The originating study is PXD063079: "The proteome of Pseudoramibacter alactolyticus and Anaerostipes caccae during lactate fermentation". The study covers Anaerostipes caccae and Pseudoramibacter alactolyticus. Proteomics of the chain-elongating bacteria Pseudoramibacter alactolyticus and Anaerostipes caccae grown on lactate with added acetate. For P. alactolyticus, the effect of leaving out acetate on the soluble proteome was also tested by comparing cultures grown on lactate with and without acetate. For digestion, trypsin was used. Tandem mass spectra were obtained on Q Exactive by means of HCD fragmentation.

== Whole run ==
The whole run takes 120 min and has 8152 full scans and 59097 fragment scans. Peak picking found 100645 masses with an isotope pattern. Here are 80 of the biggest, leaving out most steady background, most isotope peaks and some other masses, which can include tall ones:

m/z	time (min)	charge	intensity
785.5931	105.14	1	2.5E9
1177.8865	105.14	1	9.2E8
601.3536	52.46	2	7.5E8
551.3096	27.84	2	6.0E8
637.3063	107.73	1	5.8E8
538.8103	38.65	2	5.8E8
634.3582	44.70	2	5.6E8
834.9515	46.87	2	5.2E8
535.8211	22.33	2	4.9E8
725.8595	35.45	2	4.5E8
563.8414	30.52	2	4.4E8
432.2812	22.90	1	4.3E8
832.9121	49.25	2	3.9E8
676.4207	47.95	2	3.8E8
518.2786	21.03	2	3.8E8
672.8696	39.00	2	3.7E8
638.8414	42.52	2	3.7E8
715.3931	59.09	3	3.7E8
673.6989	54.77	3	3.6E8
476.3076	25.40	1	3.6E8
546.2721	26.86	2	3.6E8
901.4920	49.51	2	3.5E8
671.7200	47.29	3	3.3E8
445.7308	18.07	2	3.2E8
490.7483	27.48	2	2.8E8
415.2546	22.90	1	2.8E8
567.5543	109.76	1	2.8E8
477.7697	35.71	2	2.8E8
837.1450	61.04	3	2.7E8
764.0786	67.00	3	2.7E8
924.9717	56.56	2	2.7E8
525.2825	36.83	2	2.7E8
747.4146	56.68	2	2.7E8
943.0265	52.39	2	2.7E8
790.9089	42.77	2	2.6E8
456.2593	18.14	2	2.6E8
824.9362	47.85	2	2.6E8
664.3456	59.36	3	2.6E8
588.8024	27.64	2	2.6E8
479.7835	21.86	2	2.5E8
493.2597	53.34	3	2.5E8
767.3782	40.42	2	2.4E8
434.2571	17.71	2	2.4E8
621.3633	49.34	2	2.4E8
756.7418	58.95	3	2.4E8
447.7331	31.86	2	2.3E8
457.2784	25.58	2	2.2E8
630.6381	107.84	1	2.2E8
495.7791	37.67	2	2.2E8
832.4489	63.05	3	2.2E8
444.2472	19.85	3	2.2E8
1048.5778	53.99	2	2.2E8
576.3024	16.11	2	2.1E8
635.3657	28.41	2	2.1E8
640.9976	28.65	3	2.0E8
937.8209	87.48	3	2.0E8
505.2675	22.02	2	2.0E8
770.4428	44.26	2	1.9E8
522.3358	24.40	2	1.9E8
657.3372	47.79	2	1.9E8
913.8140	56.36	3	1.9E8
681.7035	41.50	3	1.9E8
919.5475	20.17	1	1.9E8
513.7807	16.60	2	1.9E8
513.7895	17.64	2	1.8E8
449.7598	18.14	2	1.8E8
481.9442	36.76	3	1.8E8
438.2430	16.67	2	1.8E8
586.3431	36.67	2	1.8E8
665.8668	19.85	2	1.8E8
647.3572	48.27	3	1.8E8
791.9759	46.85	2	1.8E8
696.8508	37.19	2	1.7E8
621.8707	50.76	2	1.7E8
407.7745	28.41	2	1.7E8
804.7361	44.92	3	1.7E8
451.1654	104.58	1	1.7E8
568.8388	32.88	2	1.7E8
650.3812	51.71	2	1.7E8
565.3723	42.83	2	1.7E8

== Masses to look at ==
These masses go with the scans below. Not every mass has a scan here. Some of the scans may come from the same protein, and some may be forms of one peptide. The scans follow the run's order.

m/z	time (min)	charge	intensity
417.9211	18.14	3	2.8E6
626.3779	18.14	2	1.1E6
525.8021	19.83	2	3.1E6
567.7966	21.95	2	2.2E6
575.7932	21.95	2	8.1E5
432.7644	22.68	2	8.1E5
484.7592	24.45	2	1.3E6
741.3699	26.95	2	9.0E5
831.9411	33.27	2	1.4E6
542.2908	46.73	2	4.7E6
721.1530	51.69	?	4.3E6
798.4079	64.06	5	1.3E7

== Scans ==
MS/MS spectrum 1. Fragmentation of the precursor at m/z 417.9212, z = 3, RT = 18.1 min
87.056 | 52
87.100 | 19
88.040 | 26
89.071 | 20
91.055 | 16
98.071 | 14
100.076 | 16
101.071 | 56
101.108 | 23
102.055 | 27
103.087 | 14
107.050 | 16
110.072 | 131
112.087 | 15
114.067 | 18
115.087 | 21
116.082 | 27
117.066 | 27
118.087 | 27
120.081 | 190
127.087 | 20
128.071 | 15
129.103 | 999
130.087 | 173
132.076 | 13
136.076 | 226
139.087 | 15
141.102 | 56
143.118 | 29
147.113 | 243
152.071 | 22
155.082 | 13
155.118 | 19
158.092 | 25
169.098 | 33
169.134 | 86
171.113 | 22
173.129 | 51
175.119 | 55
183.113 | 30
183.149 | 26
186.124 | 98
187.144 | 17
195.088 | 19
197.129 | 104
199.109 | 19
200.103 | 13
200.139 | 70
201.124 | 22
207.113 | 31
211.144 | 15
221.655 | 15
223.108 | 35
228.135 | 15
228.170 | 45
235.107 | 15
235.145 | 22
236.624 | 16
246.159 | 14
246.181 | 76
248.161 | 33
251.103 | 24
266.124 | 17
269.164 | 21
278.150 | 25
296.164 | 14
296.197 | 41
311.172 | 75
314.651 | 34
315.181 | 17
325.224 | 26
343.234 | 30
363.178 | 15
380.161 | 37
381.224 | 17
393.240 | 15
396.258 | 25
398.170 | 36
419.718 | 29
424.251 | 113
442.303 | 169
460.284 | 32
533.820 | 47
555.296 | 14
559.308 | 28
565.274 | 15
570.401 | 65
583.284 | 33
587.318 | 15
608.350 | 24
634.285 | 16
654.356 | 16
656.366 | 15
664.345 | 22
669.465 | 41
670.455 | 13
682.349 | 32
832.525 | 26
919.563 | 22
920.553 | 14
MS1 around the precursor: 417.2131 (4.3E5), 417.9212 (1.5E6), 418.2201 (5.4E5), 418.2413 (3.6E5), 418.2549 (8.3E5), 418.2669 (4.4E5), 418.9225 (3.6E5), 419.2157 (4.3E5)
What each peak is:
y1: 147.113
y2: 246.181
y3^2: 173.129
y4: 442.303
y4^2: 221.655
y5: 570.401
y6: 669.465
y7: 832.525
y8: 919.563
y8^2: 460.284
y9^2: 533.820
b2: 186.124
b5: 583.284
b6: 682.349
y1-H2O: 129.103
y1-NH3: 130.087
y2-H2O: 228.170
b2-NH3: 169.098
b3-H2O: 315.181
b3-H2O^2: 158.092
b5-H2O: 565.274
b6-H2O: 664.345
a5: 555.296
int. PVV: 296.197
int. VKP: 325.224
int. FSY-H2O: 380.161
int. FSY: 398.170
K immonium: 101.108
F immonium: 120.081
Y immonium: 136.076
Call: GKFSYVKPVVK
ID confidence: 99%
Protein: Transcriptional regulator, BlaI/MecI/CopY family (ANACAC_00473, B0MA98, Anaerostipes caccae)

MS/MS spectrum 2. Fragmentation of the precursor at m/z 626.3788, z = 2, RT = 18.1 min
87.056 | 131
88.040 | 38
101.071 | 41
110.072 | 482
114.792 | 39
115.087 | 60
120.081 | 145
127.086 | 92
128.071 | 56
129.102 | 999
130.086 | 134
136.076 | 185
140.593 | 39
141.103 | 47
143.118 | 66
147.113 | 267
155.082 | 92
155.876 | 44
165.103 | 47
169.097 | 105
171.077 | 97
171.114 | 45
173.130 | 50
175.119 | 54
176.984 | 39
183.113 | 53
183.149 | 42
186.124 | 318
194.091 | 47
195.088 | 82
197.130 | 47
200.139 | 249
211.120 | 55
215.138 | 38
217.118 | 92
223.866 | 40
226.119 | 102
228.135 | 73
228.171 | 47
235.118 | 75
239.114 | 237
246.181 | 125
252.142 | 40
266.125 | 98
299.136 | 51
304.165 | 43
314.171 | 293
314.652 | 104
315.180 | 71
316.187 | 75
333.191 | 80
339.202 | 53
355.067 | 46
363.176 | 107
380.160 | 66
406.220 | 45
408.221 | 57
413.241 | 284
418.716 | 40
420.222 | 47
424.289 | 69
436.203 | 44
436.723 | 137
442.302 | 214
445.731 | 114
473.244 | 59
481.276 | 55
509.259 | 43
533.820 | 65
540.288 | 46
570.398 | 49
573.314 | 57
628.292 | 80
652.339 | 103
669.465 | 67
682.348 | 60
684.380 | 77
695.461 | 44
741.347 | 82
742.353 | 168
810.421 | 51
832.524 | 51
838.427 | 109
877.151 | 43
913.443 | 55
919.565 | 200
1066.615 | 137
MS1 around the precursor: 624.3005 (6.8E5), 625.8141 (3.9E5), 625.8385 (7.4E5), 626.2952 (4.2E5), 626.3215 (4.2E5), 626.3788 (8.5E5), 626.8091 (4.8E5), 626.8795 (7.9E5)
Same neutral mass as scan 1, in a different charge state and at about the same time. Recurring here: scan 1's y1, y2, y4, y5, y6, y7, y8 and y9^2.
What each peak is:
y1: 147.113
y2: 246.181
y4: 442.302
y5: 570.398
y6: 669.465
y7: 832.524
y8: 919.565
y9: 1066.615
y9^2: 533.820
b2: 186.124
b3: 333.191
b4: 420.222
b6: 682.348
y1-H2O: 129.102
y1-NH3: 130.086
y2-H2O: 228.171
y4-H2O: 424.289
b2-NH3: 169.097
b3-H2O: 315.180
F immonium: 120.081
Y immonium: 136.076
Call: GKFSYVKPVVK
ID confidence: 99%
Protein: Transcriptional regulator, BlaI/MecI/CopY family (ANACAC_00473, B0MA98, Anaerostipes caccae)

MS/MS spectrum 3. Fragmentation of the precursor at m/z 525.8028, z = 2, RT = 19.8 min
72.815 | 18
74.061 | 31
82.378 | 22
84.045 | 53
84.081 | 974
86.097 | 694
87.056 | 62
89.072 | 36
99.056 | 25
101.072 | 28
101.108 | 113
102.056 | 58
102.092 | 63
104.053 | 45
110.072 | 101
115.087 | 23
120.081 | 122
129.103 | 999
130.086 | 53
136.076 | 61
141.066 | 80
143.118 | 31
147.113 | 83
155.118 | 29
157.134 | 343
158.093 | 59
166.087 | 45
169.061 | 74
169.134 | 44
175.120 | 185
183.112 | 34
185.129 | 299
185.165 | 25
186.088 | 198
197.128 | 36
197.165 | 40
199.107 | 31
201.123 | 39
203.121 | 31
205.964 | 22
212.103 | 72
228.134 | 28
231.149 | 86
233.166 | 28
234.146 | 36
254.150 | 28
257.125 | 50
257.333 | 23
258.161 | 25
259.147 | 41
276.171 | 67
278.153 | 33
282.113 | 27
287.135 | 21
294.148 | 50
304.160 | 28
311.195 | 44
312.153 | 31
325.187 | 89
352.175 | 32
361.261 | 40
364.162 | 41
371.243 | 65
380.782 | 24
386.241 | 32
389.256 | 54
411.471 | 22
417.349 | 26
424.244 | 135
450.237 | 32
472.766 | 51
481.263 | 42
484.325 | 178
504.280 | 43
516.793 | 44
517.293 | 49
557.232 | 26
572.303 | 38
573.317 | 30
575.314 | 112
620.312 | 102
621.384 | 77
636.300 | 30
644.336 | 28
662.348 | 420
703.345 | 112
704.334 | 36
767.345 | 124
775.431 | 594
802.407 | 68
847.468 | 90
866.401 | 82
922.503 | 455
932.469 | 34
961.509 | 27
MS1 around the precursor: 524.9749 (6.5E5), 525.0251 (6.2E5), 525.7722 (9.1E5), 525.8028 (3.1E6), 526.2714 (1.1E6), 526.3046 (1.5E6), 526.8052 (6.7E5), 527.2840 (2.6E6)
What each peak is:
y1: 175.120
y2: 304.160
y4: 504.280
y5: 575.314
y6: 662.348
y7: 775.431
y8: 922.503
b2: 276.171
b3: 389.256
y1-NH3: 158.093
y2-NH3: 287.135
y6-H2O: 644.336
b2-H2O: 258.161
b2-NH3: 259.147
b3-H2O: 371.243
a1: 101.108
a3: 361.261
parent-H2O^2: 516.793
parent-NH3^2: 517.293
E-H2O immonium: 84.045
K-NH3 immonium: 84.081
L/I immonium: 86.097
E immonium: 102.056
F immonium: 120.081
Call: KFISALSER
ID confidence: 99%
Protein: Transcriptional regulator, BlaI/MecI/CopY family (ANACAC_00473, B0MA98, Anaerostipes caccae)

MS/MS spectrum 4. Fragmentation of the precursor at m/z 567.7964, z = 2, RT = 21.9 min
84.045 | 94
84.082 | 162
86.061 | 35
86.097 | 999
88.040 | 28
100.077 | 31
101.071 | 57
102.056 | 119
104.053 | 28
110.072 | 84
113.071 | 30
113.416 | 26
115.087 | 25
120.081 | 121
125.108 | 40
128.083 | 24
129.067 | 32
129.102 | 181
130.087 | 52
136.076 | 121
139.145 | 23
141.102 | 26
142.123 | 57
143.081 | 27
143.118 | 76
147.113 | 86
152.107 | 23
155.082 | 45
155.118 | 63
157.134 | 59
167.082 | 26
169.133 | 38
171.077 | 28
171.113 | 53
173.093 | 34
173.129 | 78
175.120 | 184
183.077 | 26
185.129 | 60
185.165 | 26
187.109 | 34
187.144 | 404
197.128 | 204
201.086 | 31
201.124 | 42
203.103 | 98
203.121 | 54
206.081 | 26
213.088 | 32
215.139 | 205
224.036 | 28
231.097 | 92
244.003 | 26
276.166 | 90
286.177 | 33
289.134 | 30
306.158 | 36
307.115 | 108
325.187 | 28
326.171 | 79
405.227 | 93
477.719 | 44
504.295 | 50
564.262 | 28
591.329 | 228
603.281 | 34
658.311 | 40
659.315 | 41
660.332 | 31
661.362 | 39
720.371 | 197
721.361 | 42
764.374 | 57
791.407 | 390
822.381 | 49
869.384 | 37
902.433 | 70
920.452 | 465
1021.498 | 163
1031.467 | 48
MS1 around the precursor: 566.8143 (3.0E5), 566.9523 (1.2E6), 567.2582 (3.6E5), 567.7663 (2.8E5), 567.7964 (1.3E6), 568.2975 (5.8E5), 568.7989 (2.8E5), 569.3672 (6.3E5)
What each peak is:
y1: 175.120
y2: 306.158
y3: 405.227
y4: 504.295
y5: 591.329
y6: 720.371
y7: 791.407
y8: 920.452
y9: 1021.498
b2: 215.139
y2-NH3: 289.134
y8-H2O: 902.433
b2-H2O: 197.128
b3-H2O: 326.171
a2: 187.144
int. EA-CO: 173.093
int. EA-H2O: 183.077
int. SV: 187.109
int. EA: 201.086
int. TE-CO: 203.103
int. TE-H2O: 213.088
int. TE: 231.097
int. SVV: 286.177
E-H2O immonium: 84.045
L/I immonium: 86.097
E immonium: 102.056
M immonium: 104.053
Call: LTEAESVVMR
ID confidence: 99%
Protein: Transcriptional regulator, BlaI/MecI/CopY family (ANACAC_00473, B0MA98, Anaerostipes caccae)

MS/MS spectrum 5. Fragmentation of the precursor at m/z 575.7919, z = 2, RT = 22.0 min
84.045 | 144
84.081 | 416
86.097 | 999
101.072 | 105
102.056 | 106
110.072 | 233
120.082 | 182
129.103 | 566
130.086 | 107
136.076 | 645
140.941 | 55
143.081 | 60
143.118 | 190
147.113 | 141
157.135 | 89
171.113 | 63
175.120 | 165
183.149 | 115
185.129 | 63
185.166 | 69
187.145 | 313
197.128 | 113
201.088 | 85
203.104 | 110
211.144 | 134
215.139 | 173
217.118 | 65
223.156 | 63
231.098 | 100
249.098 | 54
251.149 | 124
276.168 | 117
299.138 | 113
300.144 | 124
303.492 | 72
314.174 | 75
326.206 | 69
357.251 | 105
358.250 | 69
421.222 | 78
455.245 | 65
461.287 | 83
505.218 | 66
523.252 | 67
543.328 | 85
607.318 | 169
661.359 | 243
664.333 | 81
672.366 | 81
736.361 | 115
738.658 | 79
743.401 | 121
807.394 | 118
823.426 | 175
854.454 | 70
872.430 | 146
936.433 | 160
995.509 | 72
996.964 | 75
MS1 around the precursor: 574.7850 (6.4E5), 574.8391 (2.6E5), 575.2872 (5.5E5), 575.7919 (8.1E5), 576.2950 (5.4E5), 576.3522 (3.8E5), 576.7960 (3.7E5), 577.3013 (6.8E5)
Relative to scan 4, this peptide measures about 15.99 Da heavier. The peaks in common include scan 4's b2 and y1. Shifted by that mass: that scan's y3 to 421.222, y5 to 607.318, y6 to 736.361, y7 to 807.394, y8 to 936.433.
What each peak is:
y1: 175.120
y3: 421.222
y5: 607.318
y6: 736.361
y7: 807.394
y8: 936.433
b2: 215.139
y6-CH4SO: 672.366
y7-CH4SO: 743.401
b2-H2O: 197.128
a2: 187.145
E-H2O immonium: 84.045
L/I immonium: 86.097
E immonium: 102.056
Call: LTEAESVVM[Oxidation]R
ID confidence: 99%
Protein: Transcriptional regulator, BlaI/MecI/CopY family (ANACAC_00473, B0MA98, Anaerostipes caccae)

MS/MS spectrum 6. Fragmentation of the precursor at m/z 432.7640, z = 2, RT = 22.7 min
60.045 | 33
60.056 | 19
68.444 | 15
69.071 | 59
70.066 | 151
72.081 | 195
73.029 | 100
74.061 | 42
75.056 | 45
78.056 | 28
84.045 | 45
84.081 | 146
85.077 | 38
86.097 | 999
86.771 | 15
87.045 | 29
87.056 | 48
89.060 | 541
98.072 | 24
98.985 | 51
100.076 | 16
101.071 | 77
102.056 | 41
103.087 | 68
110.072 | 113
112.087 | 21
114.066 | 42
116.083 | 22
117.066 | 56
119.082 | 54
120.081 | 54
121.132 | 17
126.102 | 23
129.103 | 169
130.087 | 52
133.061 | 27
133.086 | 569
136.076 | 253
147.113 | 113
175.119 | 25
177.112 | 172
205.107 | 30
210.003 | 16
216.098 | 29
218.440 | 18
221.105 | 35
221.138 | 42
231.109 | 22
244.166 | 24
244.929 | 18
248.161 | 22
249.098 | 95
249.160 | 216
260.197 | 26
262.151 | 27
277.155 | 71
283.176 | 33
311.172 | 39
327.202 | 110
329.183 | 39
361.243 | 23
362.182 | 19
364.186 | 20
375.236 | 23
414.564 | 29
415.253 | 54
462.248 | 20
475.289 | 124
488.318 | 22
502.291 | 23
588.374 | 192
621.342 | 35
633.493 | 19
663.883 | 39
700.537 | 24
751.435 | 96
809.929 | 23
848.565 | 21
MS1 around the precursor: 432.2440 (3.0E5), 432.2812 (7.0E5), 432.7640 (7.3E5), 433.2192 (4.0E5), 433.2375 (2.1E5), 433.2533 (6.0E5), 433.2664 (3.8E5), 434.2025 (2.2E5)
What each peak is:
y1: 147.113
y2: 260.197
y3: 361.243
y5: 475.289
y6: 588.374
y7: 751.435
b2: 277.155
y1-H2O: 129.103
y1-NH3: 130.087
a2: 249.160
int. GGT: 216.098
int. IGGT: 329.183
T immonium: 74.061
K-NH3 immonium: 84.081
L/I immonium: 86.097
Y immonium: 136.076
Call: IYIGGTIK
ID confidence: 99%
Protein: Bacterial Ig domain-containing protein (ANACAC_02951, B0MHI9, Anaerostipes caccae)

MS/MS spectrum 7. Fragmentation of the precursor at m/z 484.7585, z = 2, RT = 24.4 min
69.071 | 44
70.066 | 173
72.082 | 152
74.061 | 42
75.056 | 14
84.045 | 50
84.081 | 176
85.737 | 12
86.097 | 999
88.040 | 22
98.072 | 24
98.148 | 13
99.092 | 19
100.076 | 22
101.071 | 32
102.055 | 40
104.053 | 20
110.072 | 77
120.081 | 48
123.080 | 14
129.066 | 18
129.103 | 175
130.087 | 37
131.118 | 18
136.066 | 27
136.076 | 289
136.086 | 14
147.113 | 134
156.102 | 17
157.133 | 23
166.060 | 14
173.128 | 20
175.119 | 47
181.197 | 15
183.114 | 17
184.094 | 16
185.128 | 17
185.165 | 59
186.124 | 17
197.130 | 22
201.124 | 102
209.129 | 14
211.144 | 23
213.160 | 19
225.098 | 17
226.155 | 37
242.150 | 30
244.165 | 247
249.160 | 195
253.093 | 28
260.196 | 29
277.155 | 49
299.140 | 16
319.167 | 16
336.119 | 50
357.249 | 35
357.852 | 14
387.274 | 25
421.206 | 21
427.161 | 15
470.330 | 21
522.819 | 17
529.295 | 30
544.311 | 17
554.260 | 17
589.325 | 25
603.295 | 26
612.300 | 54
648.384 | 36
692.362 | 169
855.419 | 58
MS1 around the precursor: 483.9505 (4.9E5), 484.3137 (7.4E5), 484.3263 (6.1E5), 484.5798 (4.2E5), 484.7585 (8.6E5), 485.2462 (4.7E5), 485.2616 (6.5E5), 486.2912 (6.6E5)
What each peak is:
y1: 147.113
y2: 244.165
y3: 357.249
y5: 529.295
y6: 692.362
y7: 855.419
b2: 277.155
y1-H2O: 129.103
y1-NH3: 130.087
y2-H2O: 226.155
a2: 249.160
int. LP: 211.144
int. YGD: 336.119
P immonium: 70.066
K-NH3 immonium: 84.081
L/I immonium: 86.097
D immonium: 88.040
Y immonium: 136.076
Call: IYYGDLPK
ID confidence: 99%
Protein: Bacterial Ig domain-containing protein (ANACAC_02951, B0MHI9, Anaerostipes caccae)

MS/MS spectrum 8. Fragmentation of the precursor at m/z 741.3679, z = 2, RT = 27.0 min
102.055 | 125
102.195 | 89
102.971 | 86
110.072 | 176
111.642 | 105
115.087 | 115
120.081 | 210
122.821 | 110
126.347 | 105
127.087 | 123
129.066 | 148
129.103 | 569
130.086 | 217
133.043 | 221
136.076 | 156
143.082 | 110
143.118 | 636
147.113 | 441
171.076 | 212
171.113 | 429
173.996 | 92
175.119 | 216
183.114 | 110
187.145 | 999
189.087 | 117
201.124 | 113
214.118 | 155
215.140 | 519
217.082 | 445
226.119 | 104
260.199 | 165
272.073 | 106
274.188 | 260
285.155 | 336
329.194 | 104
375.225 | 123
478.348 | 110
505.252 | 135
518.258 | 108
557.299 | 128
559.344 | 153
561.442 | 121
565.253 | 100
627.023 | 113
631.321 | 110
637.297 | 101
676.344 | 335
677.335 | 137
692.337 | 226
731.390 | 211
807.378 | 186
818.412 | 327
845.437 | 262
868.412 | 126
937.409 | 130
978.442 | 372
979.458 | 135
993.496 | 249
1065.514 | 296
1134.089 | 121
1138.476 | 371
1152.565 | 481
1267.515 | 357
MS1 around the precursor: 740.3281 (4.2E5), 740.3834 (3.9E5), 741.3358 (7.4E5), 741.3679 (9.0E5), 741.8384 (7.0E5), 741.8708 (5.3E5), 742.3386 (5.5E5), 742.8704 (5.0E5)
What each peak is:
y1: 175.119
y2: 274.188
y5: 631.321
y7: 845.437
y9: 1065.514
y10: 1152.565
b2: 217.082
b9: 979.458
a2: 189.087
E immonium: 102.055
Y immonium: 136.076
Call: SEISGYTLQNDVR
ID confidence: 99%
Protein: Bacterial Ig domain-containing protein (ANACAC_02951, B0MHI9, Anaerostipes caccae)

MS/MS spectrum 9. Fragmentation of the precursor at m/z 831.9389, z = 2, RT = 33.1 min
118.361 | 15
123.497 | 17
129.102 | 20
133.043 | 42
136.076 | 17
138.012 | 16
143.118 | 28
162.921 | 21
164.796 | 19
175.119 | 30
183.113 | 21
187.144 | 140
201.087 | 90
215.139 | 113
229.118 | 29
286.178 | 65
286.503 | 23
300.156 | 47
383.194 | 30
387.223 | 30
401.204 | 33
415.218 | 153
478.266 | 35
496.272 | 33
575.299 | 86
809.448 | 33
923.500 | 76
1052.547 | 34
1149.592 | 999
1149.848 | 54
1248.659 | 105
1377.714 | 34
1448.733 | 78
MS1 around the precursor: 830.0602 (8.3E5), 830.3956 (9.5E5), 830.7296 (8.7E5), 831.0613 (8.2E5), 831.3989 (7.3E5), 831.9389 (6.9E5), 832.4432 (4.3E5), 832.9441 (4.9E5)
What each peak is:
y1: 175.119
y7: 809.448
y8: 923.500
y9: 1052.547
y10: 1149.592
y10^2: 575.299
y11: 1248.659
y12: 1377.714
y13: 1448.733
b2: 215.139
b3: 286.178
b4: 415.218
b5-H2O: 496.272
a2: 187.144
a4: 387.223
int. AE: 201.087
int. EV: 229.118
int. AEV: 300.156
Y immonium: 136.076
Call: TIAEVPENTSYVIAR
ID confidence: 99%
Protein: Bacterial Ig domain-containing protein (ANACAC_02951, B0MHI9, Anaerostipes caccae)

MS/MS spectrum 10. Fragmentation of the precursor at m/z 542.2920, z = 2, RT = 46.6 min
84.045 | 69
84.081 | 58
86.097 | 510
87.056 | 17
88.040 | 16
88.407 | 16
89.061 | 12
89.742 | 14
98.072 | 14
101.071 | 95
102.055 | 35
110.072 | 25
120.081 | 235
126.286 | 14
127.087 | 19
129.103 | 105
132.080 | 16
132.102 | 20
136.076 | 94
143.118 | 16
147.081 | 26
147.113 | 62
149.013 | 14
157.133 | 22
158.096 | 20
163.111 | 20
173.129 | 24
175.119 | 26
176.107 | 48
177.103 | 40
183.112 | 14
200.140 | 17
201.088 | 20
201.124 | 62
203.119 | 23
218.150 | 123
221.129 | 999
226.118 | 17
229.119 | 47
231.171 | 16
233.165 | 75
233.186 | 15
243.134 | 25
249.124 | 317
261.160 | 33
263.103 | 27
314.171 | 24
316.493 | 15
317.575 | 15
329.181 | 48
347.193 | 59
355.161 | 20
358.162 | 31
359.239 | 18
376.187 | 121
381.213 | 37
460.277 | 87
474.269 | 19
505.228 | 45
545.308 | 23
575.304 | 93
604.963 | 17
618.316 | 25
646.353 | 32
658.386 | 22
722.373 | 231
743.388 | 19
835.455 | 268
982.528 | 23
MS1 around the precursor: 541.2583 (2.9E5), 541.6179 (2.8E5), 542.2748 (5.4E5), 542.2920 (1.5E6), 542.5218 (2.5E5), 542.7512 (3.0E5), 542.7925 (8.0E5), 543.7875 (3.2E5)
What each peak is:
y1: 147.113
y2: 218.150
y3: 347.193
y4: 460.277
y5: 575.304
y6: 722.373
y7: 835.455
y8: 982.528
b2: 249.124
y1-H2O: 129.103
y2-H2O: 200.140
y2-NH3: 201.124
y3-H2O: 329.181
a2: 221.129
int. EA: 201.088
int. DL: 229.119
int. FL-CO: 233.165
int. LE: 243.134
int. FL: 261.160
int. FD: 263.103
int. LEA: 314.171
int. DLE: 358.162
int. LFD: 376.187
int. FDLE: 505.228
E-H2O immonium: 84.045
K-NH3 immonium: 84.081
L/I immonium: 86.097
D immonium: 88.040
E immonium: 102.055
F immonium: 120.081
Call: TFLFDLEAK
ID confidence: 99%
Protein: Transcriptional regulator, BlaI/MecI/CopY family (ANACAC_00473, B0MA98, Anaerostipes caccae)

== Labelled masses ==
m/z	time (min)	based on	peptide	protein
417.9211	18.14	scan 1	GKFSYVKPVVK	Transcriptional regulator, BlaI/MecI/CopY family (B0MA98)
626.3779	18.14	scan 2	GKFSYVKPVVK	Transcriptional regulator, BlaI/MecI/CopY family (B0MA98)
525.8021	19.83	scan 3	KFISALSER	Transcriptional regulator, BlaI/MecI/CopY family (B0MA98)
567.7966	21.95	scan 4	LTEAESVVMR	Transcriptional regulator, BlaI/MecI/CopY family (B0MA98)
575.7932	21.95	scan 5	LTEAESVVM[Oxidation]R	Transcriptional regulator, BlaI/MecI/CopY family (B0MA98)
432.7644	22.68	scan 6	IYIGGTIK	Bacterial Ig domain-containing protein (B0MHI9)
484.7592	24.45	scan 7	IYYGDLPK	Bacterial Ig domain-containing protein (B0MHI9)
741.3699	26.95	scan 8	SEISGYTLQNDVR	Bacterial Ig domain-containing protein (B0MHI9)
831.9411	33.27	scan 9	TIAEVPENTSYVIAR	Bacterial Ig domain-containing protein (B0MHI9)
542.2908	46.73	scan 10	TFLFDLEAK	Transcriptional regulator, BlaI/MecI/CopY family (B0MA98)
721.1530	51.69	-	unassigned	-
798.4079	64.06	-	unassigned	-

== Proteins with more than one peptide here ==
- Scans 1, 2, 3, 4, 5 and 10: 4 peptides of Transcriptional regulator, BlaI/MecI/CopY family (ANACAC_00473, B0MA98, Anaerostipes caccae). These scans cover residues 6-15, 49-57, 66-76 and 99-107 of its 126 residues.
- Scans 6, 7, 8 and 9: 4 peptides of Bacterial Ig domain-containing protein (ANACAC_02951, B0MHI9, Anaerostipes caccae). These scans cover residues 214-226, 301-315, 401-408 and 701-708 of its 764 residues.